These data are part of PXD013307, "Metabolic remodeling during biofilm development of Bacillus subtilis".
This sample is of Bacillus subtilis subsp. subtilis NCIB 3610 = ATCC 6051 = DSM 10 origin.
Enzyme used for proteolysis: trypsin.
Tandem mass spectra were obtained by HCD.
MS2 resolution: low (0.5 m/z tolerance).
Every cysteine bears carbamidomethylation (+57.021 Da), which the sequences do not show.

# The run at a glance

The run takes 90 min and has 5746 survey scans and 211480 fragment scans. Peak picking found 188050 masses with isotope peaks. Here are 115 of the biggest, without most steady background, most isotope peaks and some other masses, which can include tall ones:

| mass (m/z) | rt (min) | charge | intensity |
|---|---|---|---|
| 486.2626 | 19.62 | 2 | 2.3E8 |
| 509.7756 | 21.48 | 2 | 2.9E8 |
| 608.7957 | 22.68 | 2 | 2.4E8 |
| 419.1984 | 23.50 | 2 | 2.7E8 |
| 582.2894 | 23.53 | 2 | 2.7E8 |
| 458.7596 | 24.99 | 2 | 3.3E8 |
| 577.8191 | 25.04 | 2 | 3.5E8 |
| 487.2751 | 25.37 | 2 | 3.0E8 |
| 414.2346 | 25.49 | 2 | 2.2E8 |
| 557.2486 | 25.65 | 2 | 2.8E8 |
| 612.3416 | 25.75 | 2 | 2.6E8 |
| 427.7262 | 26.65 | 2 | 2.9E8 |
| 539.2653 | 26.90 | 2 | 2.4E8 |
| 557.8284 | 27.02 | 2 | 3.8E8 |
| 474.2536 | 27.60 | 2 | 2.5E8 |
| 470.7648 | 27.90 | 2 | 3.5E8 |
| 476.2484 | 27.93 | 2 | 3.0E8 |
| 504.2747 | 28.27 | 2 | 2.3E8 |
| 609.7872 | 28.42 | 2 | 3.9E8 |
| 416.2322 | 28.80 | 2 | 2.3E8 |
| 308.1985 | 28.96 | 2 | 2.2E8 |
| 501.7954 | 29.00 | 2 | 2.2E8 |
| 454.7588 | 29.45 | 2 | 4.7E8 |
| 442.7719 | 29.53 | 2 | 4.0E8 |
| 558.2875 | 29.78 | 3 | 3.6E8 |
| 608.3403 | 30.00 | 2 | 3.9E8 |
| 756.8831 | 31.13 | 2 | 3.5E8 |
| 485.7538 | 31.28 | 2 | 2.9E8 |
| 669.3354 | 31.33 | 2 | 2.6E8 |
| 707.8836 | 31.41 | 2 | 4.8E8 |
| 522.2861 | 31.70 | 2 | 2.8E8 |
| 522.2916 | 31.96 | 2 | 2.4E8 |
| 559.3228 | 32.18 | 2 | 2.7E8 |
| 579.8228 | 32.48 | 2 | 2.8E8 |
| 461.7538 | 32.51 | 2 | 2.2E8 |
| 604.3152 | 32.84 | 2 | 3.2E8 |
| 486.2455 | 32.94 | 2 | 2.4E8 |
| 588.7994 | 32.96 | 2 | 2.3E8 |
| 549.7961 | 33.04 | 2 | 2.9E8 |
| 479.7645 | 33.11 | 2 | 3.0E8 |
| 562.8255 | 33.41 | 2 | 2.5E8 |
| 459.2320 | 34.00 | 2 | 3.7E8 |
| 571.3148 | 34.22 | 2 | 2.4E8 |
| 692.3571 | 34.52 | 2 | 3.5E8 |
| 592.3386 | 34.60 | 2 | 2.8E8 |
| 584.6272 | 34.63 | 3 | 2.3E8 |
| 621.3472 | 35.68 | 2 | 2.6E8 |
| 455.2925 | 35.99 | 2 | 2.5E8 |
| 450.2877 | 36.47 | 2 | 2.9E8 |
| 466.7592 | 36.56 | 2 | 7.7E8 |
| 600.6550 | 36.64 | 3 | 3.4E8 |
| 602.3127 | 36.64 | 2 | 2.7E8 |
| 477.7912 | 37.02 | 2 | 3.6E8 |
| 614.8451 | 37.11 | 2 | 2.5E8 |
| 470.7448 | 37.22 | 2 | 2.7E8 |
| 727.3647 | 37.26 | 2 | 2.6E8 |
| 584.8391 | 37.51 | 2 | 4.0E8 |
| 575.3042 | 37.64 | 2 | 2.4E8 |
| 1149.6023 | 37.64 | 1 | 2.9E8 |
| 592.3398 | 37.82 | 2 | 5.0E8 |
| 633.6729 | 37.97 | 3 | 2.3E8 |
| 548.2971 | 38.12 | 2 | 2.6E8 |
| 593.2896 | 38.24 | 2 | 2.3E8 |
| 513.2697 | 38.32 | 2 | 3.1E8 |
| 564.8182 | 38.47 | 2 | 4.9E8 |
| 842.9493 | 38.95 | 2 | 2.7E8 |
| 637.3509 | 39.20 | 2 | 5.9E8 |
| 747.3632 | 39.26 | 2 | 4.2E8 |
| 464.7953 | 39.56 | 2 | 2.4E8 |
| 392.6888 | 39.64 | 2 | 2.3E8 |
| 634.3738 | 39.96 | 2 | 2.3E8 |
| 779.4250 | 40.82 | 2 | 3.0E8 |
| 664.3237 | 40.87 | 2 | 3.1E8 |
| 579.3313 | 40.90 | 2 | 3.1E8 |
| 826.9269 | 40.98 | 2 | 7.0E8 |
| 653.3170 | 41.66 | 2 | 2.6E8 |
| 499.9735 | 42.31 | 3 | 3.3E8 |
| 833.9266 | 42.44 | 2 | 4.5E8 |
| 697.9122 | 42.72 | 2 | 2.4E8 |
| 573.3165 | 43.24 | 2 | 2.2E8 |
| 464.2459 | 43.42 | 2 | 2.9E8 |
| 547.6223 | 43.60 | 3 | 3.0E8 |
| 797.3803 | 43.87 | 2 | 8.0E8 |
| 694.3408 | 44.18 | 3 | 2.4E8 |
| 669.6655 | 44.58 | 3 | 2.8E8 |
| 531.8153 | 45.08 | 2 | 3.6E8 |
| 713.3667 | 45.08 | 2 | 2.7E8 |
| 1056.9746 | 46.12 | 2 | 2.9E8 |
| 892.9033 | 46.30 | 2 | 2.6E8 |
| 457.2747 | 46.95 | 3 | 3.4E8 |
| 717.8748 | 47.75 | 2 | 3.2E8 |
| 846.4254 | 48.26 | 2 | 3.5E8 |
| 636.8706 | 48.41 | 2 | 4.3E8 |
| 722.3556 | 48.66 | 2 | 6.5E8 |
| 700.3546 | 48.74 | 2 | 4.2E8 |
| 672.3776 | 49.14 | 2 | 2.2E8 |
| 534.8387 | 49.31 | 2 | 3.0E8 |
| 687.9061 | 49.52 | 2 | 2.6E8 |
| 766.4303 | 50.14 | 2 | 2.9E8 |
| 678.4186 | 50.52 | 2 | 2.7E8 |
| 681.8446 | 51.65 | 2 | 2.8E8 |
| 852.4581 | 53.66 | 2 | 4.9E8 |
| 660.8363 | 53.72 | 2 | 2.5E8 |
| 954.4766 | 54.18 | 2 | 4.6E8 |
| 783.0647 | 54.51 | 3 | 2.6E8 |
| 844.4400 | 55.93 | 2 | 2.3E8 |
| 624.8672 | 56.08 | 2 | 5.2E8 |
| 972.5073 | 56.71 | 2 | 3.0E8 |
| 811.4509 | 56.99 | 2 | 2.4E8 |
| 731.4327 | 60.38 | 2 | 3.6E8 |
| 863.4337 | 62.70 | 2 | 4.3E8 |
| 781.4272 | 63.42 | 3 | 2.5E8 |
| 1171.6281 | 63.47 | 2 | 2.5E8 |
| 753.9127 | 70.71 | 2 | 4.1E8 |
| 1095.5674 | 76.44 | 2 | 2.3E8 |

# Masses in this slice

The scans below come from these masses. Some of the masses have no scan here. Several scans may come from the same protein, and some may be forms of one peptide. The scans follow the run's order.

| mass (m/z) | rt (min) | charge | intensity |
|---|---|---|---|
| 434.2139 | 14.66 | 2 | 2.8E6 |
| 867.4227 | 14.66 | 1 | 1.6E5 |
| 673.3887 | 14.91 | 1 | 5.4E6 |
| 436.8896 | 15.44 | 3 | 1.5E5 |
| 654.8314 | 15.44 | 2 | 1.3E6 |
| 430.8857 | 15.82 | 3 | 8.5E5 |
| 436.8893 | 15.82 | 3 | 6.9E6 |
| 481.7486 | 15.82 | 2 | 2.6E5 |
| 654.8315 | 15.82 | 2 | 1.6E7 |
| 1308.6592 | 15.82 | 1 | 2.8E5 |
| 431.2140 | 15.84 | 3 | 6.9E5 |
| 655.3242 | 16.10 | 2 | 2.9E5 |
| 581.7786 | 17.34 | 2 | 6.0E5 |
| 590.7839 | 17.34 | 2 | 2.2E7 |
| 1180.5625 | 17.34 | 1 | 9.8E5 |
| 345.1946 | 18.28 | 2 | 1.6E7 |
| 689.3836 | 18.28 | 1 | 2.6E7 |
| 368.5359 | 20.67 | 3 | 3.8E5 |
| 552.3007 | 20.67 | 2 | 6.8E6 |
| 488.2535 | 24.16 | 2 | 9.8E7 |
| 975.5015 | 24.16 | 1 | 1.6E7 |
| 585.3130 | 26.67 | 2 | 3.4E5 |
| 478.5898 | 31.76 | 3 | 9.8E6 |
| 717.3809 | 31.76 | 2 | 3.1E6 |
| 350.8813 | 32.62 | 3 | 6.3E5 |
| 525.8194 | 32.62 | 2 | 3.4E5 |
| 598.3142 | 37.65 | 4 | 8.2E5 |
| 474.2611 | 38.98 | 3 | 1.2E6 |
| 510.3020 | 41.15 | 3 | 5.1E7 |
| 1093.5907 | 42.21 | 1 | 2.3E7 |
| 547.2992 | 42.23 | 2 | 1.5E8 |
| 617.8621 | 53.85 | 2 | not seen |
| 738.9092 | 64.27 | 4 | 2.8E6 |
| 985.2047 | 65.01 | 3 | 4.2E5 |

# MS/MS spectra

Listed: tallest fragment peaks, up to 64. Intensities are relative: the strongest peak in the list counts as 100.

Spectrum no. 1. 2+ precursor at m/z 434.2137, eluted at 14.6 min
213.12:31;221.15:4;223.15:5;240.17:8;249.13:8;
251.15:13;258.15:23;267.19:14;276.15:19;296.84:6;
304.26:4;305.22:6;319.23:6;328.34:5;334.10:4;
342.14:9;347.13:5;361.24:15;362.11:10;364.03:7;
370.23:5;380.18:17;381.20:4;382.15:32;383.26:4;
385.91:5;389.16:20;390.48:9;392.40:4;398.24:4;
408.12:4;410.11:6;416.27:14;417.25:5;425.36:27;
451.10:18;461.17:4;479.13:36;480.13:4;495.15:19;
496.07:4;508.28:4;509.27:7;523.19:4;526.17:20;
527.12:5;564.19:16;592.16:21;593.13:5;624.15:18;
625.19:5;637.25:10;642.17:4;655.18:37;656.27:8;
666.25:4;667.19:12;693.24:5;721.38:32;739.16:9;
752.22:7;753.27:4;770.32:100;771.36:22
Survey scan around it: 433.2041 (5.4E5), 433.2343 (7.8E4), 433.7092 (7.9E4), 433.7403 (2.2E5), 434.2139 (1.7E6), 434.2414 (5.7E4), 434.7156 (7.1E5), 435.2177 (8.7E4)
Ions assigned: 276.15: y2+ +EK, 389.16: y3+ +L, 526.17: y4+ +H, 655.18: y5+ +E, 770.32: y6+ +D, 213.12: b2+ +PD, 342.14: b3+ +E, 479.13: b4+ +H, 592.16: b5+ +L, 721.38: b6+ +E, 361.24: b6++, 258.15: y2-H2O+, 508.28: y4-H2O+, 509.27: y4-NH3+, 637.25: y5-H2O+, 752.22: y6-H2O+, 461.17: b4-H2O+, 425.36: p-H2O++, 480.13: b4+ M+1, 527.12: y4+ M+1, 593.13: b5+ M+1, 656.27: y5+ M+1, 771.36: y6+ M+1
Top candidate: PDEHLEK
Estimated probability: 0.99
From: 5-methyltetrahydropteroyltriglutamate--homocysteine methyltransferase (metE, P80877)

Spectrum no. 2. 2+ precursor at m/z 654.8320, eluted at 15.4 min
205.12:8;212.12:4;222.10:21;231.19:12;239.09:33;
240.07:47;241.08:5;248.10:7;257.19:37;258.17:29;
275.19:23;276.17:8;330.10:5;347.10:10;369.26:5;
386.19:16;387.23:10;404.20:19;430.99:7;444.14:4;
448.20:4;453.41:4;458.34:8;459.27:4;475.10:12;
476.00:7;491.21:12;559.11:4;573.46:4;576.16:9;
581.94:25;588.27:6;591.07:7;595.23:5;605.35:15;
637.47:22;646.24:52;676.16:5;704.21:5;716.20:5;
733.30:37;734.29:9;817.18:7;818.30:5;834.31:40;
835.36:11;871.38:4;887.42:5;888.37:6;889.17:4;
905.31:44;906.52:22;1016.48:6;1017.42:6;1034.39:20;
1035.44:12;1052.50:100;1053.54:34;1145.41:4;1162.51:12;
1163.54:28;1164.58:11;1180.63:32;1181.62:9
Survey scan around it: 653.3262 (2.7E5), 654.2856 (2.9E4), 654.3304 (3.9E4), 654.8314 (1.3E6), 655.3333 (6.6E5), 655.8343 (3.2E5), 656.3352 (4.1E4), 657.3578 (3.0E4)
Ions assigned: 275.19: y2+ +QK, 491.21: y4+ +SE, 605.35: y5+ +N, 733.30: y7+ +GA, 834.31: y8+ +T, 905.31: y9+ +A, 1052.50: y10+ +F, 1180.63: y11+ +Q, 257.19: b2+ +KQ, 475.10: b4+ +FA, 576.16: b5+ +T, 704.21: b7+ +GA, 1034.39: b10+ +NSE, 1162.51: b11+ +Q, 588.27: y5-NH3+, 716.20: y7-NH3+, 1163.54: y11-NH3+, 239.09: b2-H2O+, 240.07: b2-NH3+, 458.34: b4-NH3+, 559.11: b5-NH3+, 1016.48: b10-H2O+, 1017.42: b10-NH3+, 1145.41: b11-NH3+, 386.19: b3-H2O+ or y3-H2O+, 404.20: y3+ or b3+, 581.94: b11++ or y11-H2O++, 734.29: y7+ M+1, 835.36: y8+ M+1, 1035.44: b10+ M+1, 1053.54: y10+ M+1, 1164.58: y11-NH3+ M+1, 1181.62: y11+ M+1
Top candidate: KQFATGANSEQK
Estimated probability: 0.99
From: 5-methyltetrahydropteroyltriglutamate--homocysteine methyltransferase (metE, P80877)

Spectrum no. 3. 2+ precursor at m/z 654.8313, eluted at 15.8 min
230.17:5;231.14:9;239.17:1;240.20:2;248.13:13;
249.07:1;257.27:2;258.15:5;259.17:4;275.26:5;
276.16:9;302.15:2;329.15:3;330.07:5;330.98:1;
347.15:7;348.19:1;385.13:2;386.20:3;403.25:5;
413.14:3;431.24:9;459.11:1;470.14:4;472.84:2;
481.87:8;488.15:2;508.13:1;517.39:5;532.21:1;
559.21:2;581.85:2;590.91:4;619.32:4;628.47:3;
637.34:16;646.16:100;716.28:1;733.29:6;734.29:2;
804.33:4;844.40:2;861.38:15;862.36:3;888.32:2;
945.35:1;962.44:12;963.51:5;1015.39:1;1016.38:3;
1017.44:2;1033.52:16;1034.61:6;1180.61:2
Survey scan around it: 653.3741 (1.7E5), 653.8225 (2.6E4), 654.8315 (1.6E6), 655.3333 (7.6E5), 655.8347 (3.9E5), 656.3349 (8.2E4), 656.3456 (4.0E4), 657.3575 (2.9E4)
Ions assigned: 275.26: y2+ +KK, 403.25: y3+ +Q, 619.32: y5+ +SE, 733.29: y6+ +N, 804.33: y7+ +A, 861.38: y8+ +G, 962.44: y9+ +T, 481.87: y9++, 1033.52: y10+ +A, 517.39: y10++, 590.91: y11++ +F, 276.16: b2+ +QF, 347.15: b3+ +A, 257.27: y2-H2O+, 386.20: y3-NH3+, 329.15: b3-H2O+, 330.07: b3-NH3+, 488.15: b5-NH3+, 888.32: b9-H2O+, 1016.38: b10-H2O+, 248.13: a2+, 431.24: b4-NH3+ or y8++, 646.16: p-H2O++, 734.29: y6+ M+1, 862.36: y8+ M+1, 963.51: y9+ M+1, 1034.61: y10+ M+1
Top candidate: QFATGANSEQKK
Estimated probability: 0.99
From: 5-methyltetrahydropteroyltriglutamate--homocysteine methyltransferase (metE, P80877)

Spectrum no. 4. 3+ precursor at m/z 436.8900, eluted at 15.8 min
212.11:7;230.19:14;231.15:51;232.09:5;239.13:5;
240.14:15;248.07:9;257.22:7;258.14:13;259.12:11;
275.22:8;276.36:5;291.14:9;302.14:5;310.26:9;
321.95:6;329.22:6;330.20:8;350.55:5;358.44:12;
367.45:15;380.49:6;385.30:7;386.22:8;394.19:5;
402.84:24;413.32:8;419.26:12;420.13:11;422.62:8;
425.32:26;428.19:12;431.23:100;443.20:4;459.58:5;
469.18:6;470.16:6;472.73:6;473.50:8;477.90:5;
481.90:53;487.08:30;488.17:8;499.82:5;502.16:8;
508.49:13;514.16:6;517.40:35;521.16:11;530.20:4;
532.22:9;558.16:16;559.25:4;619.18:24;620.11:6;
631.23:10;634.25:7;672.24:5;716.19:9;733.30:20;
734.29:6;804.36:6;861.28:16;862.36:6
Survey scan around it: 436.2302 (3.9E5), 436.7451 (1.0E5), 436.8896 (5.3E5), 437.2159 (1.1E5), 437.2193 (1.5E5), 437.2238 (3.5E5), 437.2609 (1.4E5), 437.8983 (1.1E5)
Same neutral mass as scan 3, at another charge and at about the same time. Shared peaks include that scan's y2+, y5+, y6+, y7+, y8+, y9++ and y10++.
Ions assigned: 275.22: y2+ +KK, 532.22: y4+ +EQ, 619.18: y5+ +S, 310.26: y5++, 733.30: y6+ +N, 367.45: y6++, 804.36: y7+ +A, 402.84: y7++, 861.28: y8+ +G, 431.23: y8++, 481.90: y9++ +T, 517.40: y10++ +A, 514.16: y4-H2O+, 716.19: y6-NH3+, 487.08: b5-H2O+, 558.16: b6-H2O+, 248.07: a2+, 258.14: y2-NH3+ or b2-H2O+, 559.25: b6-H2O+ M+1, 620.11: y5+ M+1, 734.29: y6+ M+1, 862.36: y8+ M+1
Top candidate: QFATGANSEQKK
Estimated probability: 0.99
From: 5-methyltetrahydropteroyltriglutamate--homocysteine methyltransferase (metE, P80877)

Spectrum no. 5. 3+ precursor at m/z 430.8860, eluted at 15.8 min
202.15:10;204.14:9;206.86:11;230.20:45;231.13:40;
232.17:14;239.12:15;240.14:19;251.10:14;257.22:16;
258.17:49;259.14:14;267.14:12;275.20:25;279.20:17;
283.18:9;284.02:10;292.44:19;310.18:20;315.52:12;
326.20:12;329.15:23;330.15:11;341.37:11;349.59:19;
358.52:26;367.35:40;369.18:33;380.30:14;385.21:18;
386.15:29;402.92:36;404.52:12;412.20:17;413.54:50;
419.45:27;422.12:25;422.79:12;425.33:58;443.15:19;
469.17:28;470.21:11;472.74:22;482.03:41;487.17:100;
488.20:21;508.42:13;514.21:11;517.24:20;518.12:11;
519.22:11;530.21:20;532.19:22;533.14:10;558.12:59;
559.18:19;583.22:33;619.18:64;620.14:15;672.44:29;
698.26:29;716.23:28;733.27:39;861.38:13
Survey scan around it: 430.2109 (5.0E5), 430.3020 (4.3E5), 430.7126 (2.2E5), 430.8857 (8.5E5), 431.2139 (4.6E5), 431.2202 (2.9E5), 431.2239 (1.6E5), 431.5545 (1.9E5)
Ions assigned: no ion series assigned
Top candidate: none found

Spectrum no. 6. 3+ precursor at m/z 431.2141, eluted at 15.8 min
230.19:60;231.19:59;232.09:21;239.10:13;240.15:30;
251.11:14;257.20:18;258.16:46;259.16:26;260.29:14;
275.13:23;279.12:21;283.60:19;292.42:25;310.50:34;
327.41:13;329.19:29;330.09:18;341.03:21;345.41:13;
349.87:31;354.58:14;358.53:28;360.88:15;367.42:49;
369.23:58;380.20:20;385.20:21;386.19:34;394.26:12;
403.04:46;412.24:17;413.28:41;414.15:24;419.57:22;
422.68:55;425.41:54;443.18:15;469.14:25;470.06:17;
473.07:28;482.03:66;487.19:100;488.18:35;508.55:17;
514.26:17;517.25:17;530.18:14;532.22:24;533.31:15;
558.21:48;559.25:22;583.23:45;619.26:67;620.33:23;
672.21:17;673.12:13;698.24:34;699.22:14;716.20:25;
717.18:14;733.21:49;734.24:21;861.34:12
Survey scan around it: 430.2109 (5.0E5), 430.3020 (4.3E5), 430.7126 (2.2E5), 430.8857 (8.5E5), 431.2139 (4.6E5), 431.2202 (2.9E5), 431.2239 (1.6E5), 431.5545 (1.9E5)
Compared with scan 3, this peptide measures about 17.03 Da lighter. Shared peaks include scan 3's y2+, y5+, y6+, y8+, y9++ and y10++.
Ions assigned: 275.13: y2+ +KK, 532.22: y4+ +EQ, 619.26: y5+ +S, 733.21: y6+ +N, 367.42: y6++, 861.34: y8+ +GA, 482.03: y9++ +T, 517.25: y10++ +A, 385.20: y3-H2O+, 514.26: y4-H2O+, 403.04: y3+ or y7++, 425.41: p-H2O+++, 620.33: y5+ M+1, 734.24: y6+ M+1
Top candidate: [-17.0265]-QFATGANSEQKK
Estimated probability: 0.99
From: 5-methyltetrahydropteroyltriglutamate--homocysteine methyltransferase (metE, P80877)

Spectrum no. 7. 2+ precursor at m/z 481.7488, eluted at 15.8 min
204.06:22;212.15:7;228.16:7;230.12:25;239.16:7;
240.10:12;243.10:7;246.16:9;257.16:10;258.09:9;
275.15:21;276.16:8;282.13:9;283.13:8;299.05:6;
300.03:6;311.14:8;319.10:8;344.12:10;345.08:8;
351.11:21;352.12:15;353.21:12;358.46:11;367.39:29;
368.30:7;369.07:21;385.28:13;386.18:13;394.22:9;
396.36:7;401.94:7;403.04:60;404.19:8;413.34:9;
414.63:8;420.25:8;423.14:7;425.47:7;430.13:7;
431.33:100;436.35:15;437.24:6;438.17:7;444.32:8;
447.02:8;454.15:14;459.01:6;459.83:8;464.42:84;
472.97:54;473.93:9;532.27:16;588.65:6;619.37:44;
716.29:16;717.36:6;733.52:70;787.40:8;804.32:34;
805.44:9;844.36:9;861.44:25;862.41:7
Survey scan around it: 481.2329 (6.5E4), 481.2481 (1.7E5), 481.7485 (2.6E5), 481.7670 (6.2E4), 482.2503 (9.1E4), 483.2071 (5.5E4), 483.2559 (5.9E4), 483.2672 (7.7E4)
Against scan 3, the neutral mass is about 346.17 Da lighter. The two peak together, so the shorter may have broken off the longer in the ion source. Recurring here: that scan's y2+, y5+, y6+, y7+ and y8+.
Ions assigned: 275.15: y2+ +KK, 532.27: y4+ +EQ, 619.37: y5+ +S, 733.52: y6+ +N, 367.39: y6++, 804.32: y7+ +A, 861.44: y8+ +G, 230.12: b3+ +TGA, 344.12: b4+ +N, 257.16: y2-H2O+, 385.28: y3-H2O+, 386.18: y3-NH3+, 716.29: y6-NH3+, 787.40: y7-NH3+, 844.36: y8-NH3+, 212.15: b3-H2O+, 403.04: y3+ or y7++, 431.33: b5+ or y8++, 472.97: p-H2O++, 717.36: y6-NH3+ M+1, 805.44: y7+ M+1, 862.41: y8+ M+1
Top candidate: TGANSEQKK
Estimated probability: 0.99
From: 5-methyltetrahydropteroyltriglutamate--homocysteine methyltransferase (metE, P80877)

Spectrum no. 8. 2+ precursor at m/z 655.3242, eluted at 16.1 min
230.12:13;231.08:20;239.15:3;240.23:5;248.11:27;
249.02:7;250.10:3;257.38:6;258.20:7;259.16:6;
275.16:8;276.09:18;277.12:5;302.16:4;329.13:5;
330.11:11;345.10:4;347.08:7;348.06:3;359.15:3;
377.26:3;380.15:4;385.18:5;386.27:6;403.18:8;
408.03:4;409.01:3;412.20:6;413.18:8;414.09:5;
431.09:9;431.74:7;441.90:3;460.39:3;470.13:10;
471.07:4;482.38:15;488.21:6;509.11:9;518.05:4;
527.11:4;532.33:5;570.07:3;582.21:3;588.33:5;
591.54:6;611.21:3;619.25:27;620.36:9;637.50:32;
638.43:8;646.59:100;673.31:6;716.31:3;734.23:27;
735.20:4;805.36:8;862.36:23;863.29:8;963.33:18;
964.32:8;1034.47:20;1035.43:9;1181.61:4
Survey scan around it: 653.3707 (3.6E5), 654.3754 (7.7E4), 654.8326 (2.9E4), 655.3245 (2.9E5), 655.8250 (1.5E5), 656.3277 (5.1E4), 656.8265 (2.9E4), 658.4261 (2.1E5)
Compared with scan 4, the neutral mass is about 0.99 Da heavier. Shared peaks include scan 4's y2+, y4+, y5+ and y9++.
Ions assigned: 275.16: y2+ +KK, 403.18: y3+ +Q, 532.33: y4+ +E, 619.25: y5+ +S, 734.23: y6+ +N[+0.9840], 805.36: y7+ +A, 862.36: y8+ +G, 431.74: y8++, 963.33: y9+ +T, 482.38: y9++, 1034.47: y10+ +A, 1181.61: y11+ +F, 276.09: b2+ +QF, 347.08: b3+ +A, 1035.43: b10+, 385.18: y3-H2O+, 386.27: y3-NH3+, 716.31: y6-H2O+, 329.13: b3-H2O+, 330.11: b3-NH3+, 431.09: b4-NH3+, 488.21: b5-NH3+, 673.31: b7-H2O+, 248.11: a2+, 646.59: p-H2O++, 620.36: y5+ M+1, 735.20: y6+ M+1, 863.29: y8+ M+1, 964.32: y9+ M+1
Top candidate: QFATGAN[+0.9840]SEQKK
Estimated probability: 0.95
From: 5-methyltetrahydropteroyltriglutamate--homocysteine methyltransferase (metE, P80877)

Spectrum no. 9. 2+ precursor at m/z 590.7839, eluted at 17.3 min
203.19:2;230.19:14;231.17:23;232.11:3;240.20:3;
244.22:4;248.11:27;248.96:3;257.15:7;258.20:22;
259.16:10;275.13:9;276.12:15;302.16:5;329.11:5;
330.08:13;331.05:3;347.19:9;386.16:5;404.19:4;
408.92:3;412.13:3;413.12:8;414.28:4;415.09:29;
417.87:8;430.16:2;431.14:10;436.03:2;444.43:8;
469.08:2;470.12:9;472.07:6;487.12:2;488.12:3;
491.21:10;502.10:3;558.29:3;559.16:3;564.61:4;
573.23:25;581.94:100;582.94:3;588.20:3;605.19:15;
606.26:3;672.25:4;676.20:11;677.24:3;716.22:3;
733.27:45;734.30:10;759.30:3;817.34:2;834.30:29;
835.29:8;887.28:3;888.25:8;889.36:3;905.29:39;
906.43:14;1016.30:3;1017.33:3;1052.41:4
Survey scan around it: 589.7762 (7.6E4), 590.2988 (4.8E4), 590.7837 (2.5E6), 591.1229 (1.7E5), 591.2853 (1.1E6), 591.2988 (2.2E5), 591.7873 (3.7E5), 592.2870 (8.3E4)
Relative to scan 3, this peptide measures about 128.09 Da lighter. Recurring here: scan 3's b2+ and b3+. Shifted by that mass: that scan's y3+ to 275.13 (y2+ here), y5+ to 491.21 (y4+ here), y6+ to 605.19 (y5+ here), y7+ to 676.20 (y6+ here), y8+ to 733.27 (y7+ here).
Ions assigned: 275.13: y2+ +QK, 404.19: y3+ +E, 491.21: y4+ +S, 605.19: y5+ +N, 676.20: y6+ +A, 733.27: y7+ +G, 834.30: y8+ +T, 417.87: y8++, 905.29: y9+ +A, 1052.41: y10+ +F, 276.12: b2+ +QF, 347.19: b3+ +A, 257.15: y2-H2O+, 386.16: y3-H2O+, 588.20: y5-NH3+, 716.22: y7-NH3+, 817.34: y8-NH3+, 887.28: y9-H2O+, 329.11: b3-H2O+, 330.08: b3-NH3+, 430.16: b4-H2O+, 431.14: b4-NH3+, 487.12: b5-H2O+, 488.12: b5-NH3+, 558.29: b6-H2O+, 672.25: b7-H2O+, 759.30: b8-H2O+, 1016.30: b10-H2O+, 1017.33: b10-NH3+, 248.11: a2+, 258.20: b2-H2O+ or y2-NH3+, 581.94: p-H2O++, 606.26: y5+ M+1, 677.24: y6+ M+1, 734.30: y7+ M+1, 835.29: y8+ M+1
Top candidate: QFATGANSEQK
Estimated probability: 0.99
From: 5-methyltetrahydropteroyltriglutamate--homocysteine methyltransferase (metE, P80877)

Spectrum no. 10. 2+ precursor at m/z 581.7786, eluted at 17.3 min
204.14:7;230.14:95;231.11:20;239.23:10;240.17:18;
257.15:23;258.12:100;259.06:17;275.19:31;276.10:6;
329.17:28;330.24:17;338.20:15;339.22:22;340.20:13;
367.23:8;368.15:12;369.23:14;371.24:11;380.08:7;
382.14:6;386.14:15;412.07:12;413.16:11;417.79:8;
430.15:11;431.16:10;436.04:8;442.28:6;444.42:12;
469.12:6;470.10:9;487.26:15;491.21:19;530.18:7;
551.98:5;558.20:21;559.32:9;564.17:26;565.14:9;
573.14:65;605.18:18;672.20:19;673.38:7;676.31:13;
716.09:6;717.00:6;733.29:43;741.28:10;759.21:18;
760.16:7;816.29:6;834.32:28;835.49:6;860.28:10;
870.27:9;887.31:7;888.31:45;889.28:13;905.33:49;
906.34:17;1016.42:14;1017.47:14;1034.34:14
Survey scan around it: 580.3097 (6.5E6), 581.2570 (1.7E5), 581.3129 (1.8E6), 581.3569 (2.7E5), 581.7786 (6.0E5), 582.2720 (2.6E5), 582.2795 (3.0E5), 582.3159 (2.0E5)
Ions assigned: no ion series assigned
Top candidate: not identified

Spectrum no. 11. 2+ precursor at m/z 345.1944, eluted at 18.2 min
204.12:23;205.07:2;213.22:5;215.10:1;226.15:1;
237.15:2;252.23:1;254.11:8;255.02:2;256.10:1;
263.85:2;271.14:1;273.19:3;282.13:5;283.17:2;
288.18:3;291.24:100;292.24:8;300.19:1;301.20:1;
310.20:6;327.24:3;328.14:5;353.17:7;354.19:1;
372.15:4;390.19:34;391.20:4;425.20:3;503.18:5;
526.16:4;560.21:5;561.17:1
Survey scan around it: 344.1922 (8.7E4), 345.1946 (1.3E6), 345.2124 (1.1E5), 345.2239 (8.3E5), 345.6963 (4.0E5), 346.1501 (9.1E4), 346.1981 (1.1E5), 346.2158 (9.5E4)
Ions assigned: 204.12: y2+ +GK, 291.24: y3+ +S, 390.19: y4+ +V, 503.18: y5+ +L, 560.21: y6+ +G, 273.19: y3-H2O+, 372.15: y4-H2O+, 282.13: b3-H2O+, 391.20: y4+ M+1, 561.17: y6+ M+1
Top candidate: EGLVSGK
Estimated probability: 0.99
From: 5-methyltetrahydropteroyltriglutamate--homocysteine methyltransferase (metE, P80877)

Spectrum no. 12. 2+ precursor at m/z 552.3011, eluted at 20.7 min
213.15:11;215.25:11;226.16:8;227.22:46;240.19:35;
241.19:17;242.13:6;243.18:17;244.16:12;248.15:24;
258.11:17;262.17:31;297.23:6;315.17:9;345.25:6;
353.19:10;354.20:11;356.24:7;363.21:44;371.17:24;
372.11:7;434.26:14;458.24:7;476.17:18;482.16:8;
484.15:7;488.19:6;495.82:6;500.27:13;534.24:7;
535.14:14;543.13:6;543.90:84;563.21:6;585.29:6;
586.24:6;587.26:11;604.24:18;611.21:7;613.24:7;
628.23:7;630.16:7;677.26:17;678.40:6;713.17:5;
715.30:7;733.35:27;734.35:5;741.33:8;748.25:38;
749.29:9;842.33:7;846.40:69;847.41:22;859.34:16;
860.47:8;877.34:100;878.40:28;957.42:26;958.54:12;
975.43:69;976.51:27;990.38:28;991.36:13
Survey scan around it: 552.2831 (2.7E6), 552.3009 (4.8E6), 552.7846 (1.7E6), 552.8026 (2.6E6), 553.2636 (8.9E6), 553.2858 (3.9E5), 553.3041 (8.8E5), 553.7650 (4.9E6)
Ions assigned: 262.17: y2+ +DK, 363.21: y3+ +T, 476.17: y4+ +L, 604.24: y5+ +Q, 733.35: y6+ +E, 846.40: y7+ +L, 975.43: y8+ +E, 488.19: y8++, 258.11: b2+ +KE, 371.17: b3+ +L, 500.27: b4+ +E, 628.23: b5+ +Q, 741.33: b6+ +L, 842.33: b7+ +T, 957.42: b8+ +D, 458.24: y4-H2O+, 586.24: y5-H2O+, 587.26: y5-NH3+, 715.30: y6-H2O+, 353.19: b3-H2O+, 354.20: b3-NH3+, 482.16: b4-H2O+, 611.21: b5-NH3+, 372.11: b3+ M+1, 734.35: y6+ M+1, 847.41: y7+ M+1, 958.54: b8+ M+1, 976.51: y8+ M+1
Top candidate: KELEQLTDK
Estimated probability: 0.99
From: 5-methyltetrahydropteroyltriglutamate--homocysteine methyltransferase (metE, P80877)

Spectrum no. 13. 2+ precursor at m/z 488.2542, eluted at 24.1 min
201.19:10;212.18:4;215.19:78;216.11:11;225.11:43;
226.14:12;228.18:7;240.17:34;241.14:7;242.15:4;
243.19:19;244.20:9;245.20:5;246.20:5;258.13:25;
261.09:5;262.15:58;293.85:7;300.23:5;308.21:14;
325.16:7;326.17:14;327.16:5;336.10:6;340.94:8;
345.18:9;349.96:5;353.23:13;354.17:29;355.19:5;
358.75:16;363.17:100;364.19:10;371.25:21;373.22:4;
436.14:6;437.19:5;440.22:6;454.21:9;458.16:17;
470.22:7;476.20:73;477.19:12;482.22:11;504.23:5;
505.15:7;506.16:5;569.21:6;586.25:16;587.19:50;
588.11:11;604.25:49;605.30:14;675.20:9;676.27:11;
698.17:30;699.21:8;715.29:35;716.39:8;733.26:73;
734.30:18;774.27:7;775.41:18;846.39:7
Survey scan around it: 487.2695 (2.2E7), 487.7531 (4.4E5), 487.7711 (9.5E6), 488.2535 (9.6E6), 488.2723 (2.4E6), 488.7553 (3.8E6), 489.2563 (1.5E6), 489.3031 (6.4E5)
Against scan 12, the neutral mass is about 128.09 Da lighter. Shared peaks include scan 12's y2+, y3+, y4+, y5+, y6+ and y7+. Shifted by that mass: that scan's b3+ to 243.19 (b2+ here).
Ions assigned: 262.15: y2+ +DK, 363.17: y3+ +T, 476.20: y4+ +L, 604.25: y5+ +Q, 733.26: y6+ +E, 846.39: y7+ +L, 243.19: b2+ +EL, 345.18: y3-H2O+, 586.25: y5-H2O+, 225.11: b2-H2O+, 354.17: b3-H2O+, 482.22: b4-H2O+, 215.19: a2+, 355.19: b3-H2O+ M+1, 364.19: y3+ M+1, 477.19: y4+ M+1, 605.30: y5+ M+1, 734.30: y6+ M+1
Top candidate: ELEQLTDK
Estimated probability: 0.99
From: 5-methyltetrahydropteroyltriglutamate--homocysteine methyltransferase (metE, P80877)

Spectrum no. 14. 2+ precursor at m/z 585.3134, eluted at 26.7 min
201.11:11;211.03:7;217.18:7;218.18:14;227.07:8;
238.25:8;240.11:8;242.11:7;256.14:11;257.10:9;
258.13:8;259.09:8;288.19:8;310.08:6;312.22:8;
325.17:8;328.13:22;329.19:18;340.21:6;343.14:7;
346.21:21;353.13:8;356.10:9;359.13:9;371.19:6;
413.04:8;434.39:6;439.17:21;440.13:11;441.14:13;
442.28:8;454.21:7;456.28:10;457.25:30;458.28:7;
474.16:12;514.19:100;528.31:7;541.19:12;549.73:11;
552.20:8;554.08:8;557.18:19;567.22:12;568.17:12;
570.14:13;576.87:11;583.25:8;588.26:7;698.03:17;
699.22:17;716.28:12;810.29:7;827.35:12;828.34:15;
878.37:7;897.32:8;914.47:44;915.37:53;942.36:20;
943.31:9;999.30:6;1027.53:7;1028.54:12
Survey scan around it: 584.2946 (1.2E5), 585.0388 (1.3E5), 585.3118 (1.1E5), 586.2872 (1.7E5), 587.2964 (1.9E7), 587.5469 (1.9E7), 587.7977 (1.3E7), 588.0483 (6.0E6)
Ions assigned: 218.18: y2+ +AK, 346.21: y3+ +Q, 474.16: y4+ +Q, 716.28: y6+ +EI, 827.35: y7+ +E[-18.0106], 914.47: y8+ +S, 1027.53: y9+ +I, 514.19: y9++, 549.73: y10++ +A, 256.14: b3+ +AAI, 343.14: b4+ +S, 454.21: b5+ +E[-18.0106], 583.25: b6+ +E, 201.11: y2-NH3+, 328.13: y3-H2O+, 456.28: y4-H2O+, 810.29: y7-NH3+, 897.32: y8-NH3+, 238.25: b3-H2O+, 325.17: b4-H2O+, 457.25: y4-NH3+ or y8++
Top candidate: AAISE[-18.0106]EIQQAK
Estimated probability: 0.50
Next best: AAISEE[-18.0106]IQQAK (prob. 0.35); another sequence or form (prob. 0.15)
The doubt is over which residue is modified.
From: 5-methyltetrahydropteroyltriglutamate--homocysteine methyltransferase (metE, P80877)

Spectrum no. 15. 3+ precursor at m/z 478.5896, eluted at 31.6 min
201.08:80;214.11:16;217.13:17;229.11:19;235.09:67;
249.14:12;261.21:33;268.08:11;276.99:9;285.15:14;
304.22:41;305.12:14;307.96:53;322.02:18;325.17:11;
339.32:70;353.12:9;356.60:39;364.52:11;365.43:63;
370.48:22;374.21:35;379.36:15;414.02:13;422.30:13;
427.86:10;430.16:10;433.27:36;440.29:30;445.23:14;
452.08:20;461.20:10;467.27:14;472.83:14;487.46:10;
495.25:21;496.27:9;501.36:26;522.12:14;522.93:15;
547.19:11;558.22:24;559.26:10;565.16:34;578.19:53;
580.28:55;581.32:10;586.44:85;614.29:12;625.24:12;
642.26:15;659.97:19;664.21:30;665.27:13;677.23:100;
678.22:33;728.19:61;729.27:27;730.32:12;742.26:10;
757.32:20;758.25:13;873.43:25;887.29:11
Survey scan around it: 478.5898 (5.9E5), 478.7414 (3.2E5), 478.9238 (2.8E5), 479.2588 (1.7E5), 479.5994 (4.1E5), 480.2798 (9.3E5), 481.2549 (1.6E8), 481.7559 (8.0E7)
Ions assigned: 304.22: y2+ +ER, 433.27: y3+ +E, 580.28: y4+ +F, 677.23: y5+ +P, 339.32: y5++, 586.44: y9++, 659.97: y10++ +F, 440.29: y10+++, 547.19: b4+, 757.32: b6+ +PI, 379.36: b6++, 427.86: b7++ +P, 501.36: b8++ +F, 235.09: a2+, 472.83: p-H2O+++, 581.32: y4+ M+1, 678.22: y5+ M+1
Top candidate: DFKRPIPFEER
Estimated probability: 0.99
From: 5-methyltetrahydropteroyltriglutamate--homocysteine methyltransferase (metE, P80877)

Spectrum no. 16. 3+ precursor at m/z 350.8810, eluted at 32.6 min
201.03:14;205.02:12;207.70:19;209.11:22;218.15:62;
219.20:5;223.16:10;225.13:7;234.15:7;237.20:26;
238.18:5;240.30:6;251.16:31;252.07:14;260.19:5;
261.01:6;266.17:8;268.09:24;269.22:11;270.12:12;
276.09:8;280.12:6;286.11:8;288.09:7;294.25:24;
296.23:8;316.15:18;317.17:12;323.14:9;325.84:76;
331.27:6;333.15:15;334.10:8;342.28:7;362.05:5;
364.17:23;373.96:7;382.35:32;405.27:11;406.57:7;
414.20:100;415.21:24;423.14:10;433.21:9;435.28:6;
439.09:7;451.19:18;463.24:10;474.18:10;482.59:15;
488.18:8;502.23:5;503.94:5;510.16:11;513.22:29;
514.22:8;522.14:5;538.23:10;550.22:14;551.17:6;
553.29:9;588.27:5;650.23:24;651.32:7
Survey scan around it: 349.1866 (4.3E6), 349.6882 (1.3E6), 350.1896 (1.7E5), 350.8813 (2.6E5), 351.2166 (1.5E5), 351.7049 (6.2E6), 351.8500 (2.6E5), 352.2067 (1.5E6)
Ions assigned: 218.15: y2+ +AK, 414.20: y4+ +PV, 513.22: y5+ +V, 650.23: y6+ +H, 325.84: y6++, 382.35: y7++ +L, 482.59: y9++ +SL, 288.09: b3+ +SSL, 538.23: b5+ +LH, 260.19: a3+, 270.12: b3-H2O+ or b5++, 415.21: y4+ M+1, 514.22: y5+ M+1, 651.32: y6+ M+1
Top candidate: SSLLHVPVAK
Estimated probability: 0.99
From: 5-methyltetrahydropteroyltriglutamate--homocysteine methyltransferase (metE, P80877)

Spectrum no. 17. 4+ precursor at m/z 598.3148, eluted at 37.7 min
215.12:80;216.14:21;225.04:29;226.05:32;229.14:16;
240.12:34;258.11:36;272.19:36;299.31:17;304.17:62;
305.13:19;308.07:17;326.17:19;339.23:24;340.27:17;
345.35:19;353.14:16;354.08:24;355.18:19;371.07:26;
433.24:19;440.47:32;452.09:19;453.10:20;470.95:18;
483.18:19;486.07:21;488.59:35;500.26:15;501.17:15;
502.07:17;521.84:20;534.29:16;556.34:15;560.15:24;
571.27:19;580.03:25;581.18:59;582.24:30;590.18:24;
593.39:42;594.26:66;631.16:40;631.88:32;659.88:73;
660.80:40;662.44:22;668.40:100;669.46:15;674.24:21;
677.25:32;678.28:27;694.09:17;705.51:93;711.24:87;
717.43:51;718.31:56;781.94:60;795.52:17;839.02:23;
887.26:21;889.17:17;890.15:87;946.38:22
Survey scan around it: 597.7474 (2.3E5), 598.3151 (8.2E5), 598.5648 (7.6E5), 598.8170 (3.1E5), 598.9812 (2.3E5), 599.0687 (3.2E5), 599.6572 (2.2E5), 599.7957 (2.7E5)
Relative to scan 15, the neutral mass is about 956.48 Da heavier. Recurring here: scan 15's y2+, y3+, y5+, y5++, y10++ and y10+++.
Ions assigned: 304.17: y2+ +ER, 433.24: y3+ +E, 677.25: y5+ +PF, 339.23: y5++, 659.88: y10++, 440.47: y10+++, 717.43: y11++ +D, 839.02: y13++ +DK, 593.39: y14+++ +T, 946.38: y15++ +L, 631.16: y15+++, 500.26: b4+, 225.04: b2-H2O+, 354.08: b3-H2O+, 483.18: b4-NH3+, 215.12: a2+
Top candidate: ELEQLTDKDFKRPIPFEER
Estimated probability: 0.99
From: 5-methyltetrahydropteroyltriglutamate--homocysteine methyltransferase (metE, P80877)

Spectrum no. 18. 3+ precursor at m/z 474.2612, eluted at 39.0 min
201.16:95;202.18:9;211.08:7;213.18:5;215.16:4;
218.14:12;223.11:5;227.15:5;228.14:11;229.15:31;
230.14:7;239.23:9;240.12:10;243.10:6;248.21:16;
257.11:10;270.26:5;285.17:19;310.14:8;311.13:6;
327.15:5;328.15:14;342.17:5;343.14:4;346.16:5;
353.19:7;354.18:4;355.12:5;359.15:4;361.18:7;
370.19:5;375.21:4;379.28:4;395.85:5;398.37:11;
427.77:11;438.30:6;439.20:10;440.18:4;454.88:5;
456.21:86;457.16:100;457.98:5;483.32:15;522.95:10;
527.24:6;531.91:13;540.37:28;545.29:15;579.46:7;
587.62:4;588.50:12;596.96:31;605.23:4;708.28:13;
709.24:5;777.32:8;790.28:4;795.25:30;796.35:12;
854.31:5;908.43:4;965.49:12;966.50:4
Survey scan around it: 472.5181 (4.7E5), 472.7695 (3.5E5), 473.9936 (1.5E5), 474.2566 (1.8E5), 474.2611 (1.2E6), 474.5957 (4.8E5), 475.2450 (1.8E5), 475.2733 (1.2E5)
Ions assigned: no ion series assigned
Top candidate: unknown

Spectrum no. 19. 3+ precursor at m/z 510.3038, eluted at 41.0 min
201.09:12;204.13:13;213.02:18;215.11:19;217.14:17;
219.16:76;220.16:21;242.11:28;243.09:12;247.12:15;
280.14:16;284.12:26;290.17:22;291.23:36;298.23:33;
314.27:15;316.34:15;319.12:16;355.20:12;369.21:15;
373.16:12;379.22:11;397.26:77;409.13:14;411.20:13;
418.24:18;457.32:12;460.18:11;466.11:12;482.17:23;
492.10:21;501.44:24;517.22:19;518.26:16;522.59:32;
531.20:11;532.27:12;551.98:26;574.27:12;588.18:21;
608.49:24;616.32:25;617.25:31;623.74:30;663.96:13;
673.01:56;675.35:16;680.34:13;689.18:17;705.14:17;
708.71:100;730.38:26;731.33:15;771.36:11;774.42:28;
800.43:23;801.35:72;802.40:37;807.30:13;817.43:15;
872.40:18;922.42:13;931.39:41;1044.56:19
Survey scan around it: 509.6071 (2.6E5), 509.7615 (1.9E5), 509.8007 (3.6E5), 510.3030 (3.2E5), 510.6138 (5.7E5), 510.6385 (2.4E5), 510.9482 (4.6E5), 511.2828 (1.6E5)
Ions assigned: 204.13: y2+ +GK, 291.23: y3+ +S, 689.18: y7+, 817.43: y8+ +K, 466.11: y9++ +L, 501.44: y10++ +A, 551.98: y11++ +T, 608.49: y12++ +L, 673.01: y13++ +E, 708.71: y14++ +A, 314.27: b3+ +LAE, 409.13: y8++ or b4-H2O+
Top candidate: LAELTALKEGLVSGK
Estimated probability: 0.99
From: 5-methyltetrahydropteroyltriglutamate--homocysteine methyltransferase (metE, P80877)

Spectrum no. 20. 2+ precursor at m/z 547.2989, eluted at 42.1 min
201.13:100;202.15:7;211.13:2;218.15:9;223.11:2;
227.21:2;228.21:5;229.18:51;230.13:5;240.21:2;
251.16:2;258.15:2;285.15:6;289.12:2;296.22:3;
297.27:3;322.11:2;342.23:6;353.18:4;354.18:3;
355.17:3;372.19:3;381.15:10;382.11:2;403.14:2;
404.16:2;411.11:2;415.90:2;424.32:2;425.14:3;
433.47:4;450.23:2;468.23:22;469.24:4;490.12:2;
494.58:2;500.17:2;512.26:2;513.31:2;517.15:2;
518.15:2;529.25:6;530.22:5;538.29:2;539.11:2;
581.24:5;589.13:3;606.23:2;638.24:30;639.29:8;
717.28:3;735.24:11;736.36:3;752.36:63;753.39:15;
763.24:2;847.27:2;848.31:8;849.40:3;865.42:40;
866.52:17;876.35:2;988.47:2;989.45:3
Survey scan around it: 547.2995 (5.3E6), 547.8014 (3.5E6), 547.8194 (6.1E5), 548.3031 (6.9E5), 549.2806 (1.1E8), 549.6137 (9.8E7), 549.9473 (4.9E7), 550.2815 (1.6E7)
Ions assigned: 218.15: y2+ +AK, 381.15: y3+ +Y, 468.23: y4+ +S, 581.24: y5+ +L, 638.24: y6+ +G, 752.36: y7+ +N, 865.42: y8+ +L, 229.18: b2+ +DL, 342.23: b3+ +L, 876.35: b8+, 450.23: y4-H2O+, 735.24: y7-NH3+, 201.13: a2+, 382.11: y3+ M+1, 469.24: y4+ M+1, 639.29: y6+ M+1, 736.36: y7-NH3+ M+1, 753.39: y7+ M+1, 866.52: y8+ M+1
Top candidate: DLLNGLSYAK
Estimated probability: 0.99
From: 5-methyltetrahydropteroyltriglutamate--homocysteine methyltransferase (metE, P80877)

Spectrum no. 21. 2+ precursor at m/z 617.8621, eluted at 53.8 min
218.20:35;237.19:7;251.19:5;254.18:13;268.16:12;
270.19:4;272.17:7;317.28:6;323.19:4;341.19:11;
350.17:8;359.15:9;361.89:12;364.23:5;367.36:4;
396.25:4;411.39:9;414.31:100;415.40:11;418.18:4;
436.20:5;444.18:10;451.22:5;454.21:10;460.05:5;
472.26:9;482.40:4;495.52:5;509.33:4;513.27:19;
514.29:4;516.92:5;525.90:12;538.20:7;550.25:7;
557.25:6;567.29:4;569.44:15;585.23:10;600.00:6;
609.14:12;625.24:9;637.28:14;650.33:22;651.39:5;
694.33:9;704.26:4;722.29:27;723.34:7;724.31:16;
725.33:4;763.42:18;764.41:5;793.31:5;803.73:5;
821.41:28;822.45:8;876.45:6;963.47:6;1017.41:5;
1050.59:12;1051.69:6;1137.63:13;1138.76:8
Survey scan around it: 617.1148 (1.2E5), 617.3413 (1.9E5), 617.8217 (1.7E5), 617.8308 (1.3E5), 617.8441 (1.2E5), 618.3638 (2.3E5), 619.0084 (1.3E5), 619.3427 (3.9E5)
Relative to scan 16, this peptide measures about 184.09 Da heavier. Recurring here: that scan's y2+, y4+, y5+, y6+ and y9++. Moved by the same mass: scan 16's b3+ to 472.26 (b5+ here), b5+ to 722.29 (b7+ here).
Ions assigned: 218.20: y2+ +AK, 317.28: y3+ +V, 414.31: y4+ +P, 513.27: y5+ +V, 650.33: y6+ +H, 763.42: y7+ +L, 876.45: y8+ +L, 963.47: y9+ +S, 482.40: y9++, 1050.59: y10+ +S, 525.90: y10++, 1137.63: y11+ +S, 569.44: y11++, 272.17: b3+ +PSS, 359.15: b4+ +S, 472.26: b5+ +L, 585.23: b6+ +L, 722.29: b7+ +H, 361.89: b7++, 821.41: b8+ +V, 411.39: b8++, 1017.41: b10+ +PV, 396.25: y4-H2O+, 254.18: b3-H2O+, 341.19: b4-H2O+, 454.21: b5-H2O+, 567.29: b6-H2O+, 704.26: b7-H2O+, 444.18: a5+, 557.25: a6+, 694.33: a7+, 609.14: p-H2O++, 415.40: y4+ M+1, 514.29: y5+ M+1, 651.39: y6+ M+1, 723.34: b7+ M+1, 764.41: y7+ M+1, 822.45: b8+ M+1, 1051.69: y10+ M+1, 1138.76: y11+ M+1
Top candidate: PSSSLLHVPVAK
Estimated probability: 0.99
From: 5-methyltetrahydropteroyltriglutamate--homocysteine methyltransferase (metE, P80877)

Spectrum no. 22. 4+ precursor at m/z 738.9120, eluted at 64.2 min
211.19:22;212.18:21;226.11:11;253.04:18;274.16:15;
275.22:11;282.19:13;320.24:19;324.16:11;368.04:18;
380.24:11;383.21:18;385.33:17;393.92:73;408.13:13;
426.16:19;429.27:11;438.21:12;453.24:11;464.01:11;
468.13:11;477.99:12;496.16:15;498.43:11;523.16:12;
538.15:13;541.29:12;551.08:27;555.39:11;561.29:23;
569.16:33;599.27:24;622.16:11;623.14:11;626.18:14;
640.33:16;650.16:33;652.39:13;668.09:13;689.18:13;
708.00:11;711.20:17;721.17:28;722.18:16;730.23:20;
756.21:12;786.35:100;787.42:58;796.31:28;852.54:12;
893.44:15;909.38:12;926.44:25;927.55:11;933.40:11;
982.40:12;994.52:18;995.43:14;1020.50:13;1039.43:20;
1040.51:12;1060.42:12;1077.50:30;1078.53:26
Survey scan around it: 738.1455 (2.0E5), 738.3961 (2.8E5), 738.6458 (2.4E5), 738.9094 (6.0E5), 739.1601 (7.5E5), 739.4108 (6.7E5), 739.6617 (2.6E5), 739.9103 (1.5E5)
Ions assigned: 274.16: y2+ +VR, 561.29: y5+ +SAE, 689.18: y6+ +Q, 786.35: y7+ +P, 393.92: y7++, 933.40: y8+ +F, 1020.50: y9+ +S, 1077.50: y10+ +G, 852.54: y16++, 426.16: b4+, 926.44: b9+, 1060.42: y10-NH3+, 909.38: b9-NH3+ or y17++, 787.42: y7+ M+1, 927.55: b9+ M+1, 1078.53: y10+ M+1
Top candidate: LALQNESLGLPLLPTTTIGSFPQSAEVR
Estimated probability: 0.90
From: 5-methyltetrahydropteroyltriglutamate--homocysteine methyltransferase (metE, P80877)

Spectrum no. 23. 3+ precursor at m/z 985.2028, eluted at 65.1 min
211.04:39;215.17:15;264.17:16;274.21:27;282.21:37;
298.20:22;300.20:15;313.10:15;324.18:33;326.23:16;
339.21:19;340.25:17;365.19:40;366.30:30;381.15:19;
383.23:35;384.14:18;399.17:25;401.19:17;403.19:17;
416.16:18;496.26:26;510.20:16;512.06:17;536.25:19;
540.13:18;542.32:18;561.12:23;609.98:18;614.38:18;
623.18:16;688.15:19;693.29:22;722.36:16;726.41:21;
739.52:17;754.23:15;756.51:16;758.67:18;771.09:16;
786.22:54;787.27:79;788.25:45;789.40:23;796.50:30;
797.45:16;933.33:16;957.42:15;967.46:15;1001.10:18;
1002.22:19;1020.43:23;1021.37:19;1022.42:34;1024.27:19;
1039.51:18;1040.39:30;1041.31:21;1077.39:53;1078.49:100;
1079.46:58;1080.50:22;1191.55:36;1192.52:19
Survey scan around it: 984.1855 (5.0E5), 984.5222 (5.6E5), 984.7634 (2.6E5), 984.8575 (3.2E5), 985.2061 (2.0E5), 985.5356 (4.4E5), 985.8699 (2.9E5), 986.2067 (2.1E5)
Ions assigned: 274.21: y2+ +VR, 403.19: y3+ +E, 561.12: y5+ +SA, 787.27: y7+ +PQ[+0.9840], 1078.49: y10+ +GSF, 1191.55: y11+ +I, 796.50: y15++, 298.20: b3+ +LAL, 1039.51: b10+, 788.25: y7+ M+1, 1079.46: y10+ M+1, 1192.52: y11+ M+1
Top candidate: LALQNESLGLPLLPTTTIGSFPQ[+0.9840]SAEVR
Estimated probability: 0.50
Next best: another sequence or form (prob. 0.50)
From: 5-methyltetrahydropteroyltriglutamate--homocysteine methyltransferase (metE, P80877), if the peptide is right

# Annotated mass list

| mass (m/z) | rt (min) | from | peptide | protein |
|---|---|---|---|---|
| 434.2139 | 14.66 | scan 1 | PDEHLEK | metE |
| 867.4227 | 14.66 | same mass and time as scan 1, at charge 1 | PDEHLEK | metE |
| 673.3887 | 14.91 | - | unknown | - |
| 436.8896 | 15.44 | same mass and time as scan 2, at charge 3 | KQFATGANSEQK | metE |
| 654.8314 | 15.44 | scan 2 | KQFATGANSEQK | metE |
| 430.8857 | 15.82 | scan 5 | unknown | - |
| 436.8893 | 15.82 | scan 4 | QFATGANSEQKK | metE |
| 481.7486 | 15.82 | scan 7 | TGANSEQKK | metE |
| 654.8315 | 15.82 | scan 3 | QFATGANSEQKK | metE |
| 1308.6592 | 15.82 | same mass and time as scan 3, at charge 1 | QFATGANSEQKK | metE |
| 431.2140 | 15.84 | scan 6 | [-17.0265]-QFATGANSEQKK | metE |
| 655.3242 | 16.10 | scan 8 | QFATGAN[+0.9840]SEQKK | metE |
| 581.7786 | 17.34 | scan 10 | unknown | - |
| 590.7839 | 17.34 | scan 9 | QFATGANSEQK | metE |
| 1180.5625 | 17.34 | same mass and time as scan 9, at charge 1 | QFATGANSEQK | metE |
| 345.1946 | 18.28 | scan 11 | EGLVSGK | metE |
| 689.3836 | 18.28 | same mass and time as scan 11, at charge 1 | EGLVSGK | metE |
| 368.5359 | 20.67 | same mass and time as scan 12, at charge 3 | KELEQLTDK | metE |
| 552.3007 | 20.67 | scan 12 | KELEQLTDK | metE |
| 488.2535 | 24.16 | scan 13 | ELEQLTDK | metE |
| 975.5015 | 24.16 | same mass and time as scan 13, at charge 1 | ELEQLTDK | metE |
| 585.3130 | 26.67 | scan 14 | AAISE[-18.0106]EIQQAK (site uncertain) | metE |
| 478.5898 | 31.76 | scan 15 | DFKRPIPFEER | metE |
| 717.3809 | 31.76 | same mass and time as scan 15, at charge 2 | DFKRPIPFEER | metE |
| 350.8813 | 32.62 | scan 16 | SSLLHVPVAK | metE |
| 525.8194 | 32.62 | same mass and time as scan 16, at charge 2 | SSLLHVPVAK | metE |
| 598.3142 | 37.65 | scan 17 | ELEQLTDKDFKRPIPFEER | metE |
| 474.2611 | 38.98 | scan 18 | unknown | - |
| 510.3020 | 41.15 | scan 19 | LAELTALKEGLVSGK | metE |
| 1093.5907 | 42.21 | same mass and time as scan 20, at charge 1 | DLLNGLSYAK | metE |
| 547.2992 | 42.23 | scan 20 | DLLNGLSYAK | metE |
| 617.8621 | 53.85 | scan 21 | PSSSLLHVPVAK | metE |
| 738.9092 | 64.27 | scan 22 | LALQNESLGLPLLPTTTIGSFPQSAEVR | metE |
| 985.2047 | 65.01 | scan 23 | LALQNESLGLPLLPTTTIGSFPQ[+0.9840]SAEVR (uncertain) | metE, if the peptide is right |

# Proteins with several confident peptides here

- Scans 1, 2, 3, 4, 6, 7, 8, 9, 11, 12, 13, 14, 15, 16, 17, 19, 20, 21 and 22: 16 peptides of 5-methyltetrahydropteroyltriglutamate--homocysteine methyltransferase (metE, P80877). These scans cover residues 322-333, 335-351, 354-379 and 386-445 of its 762 residues. Scan 23 may belong here too.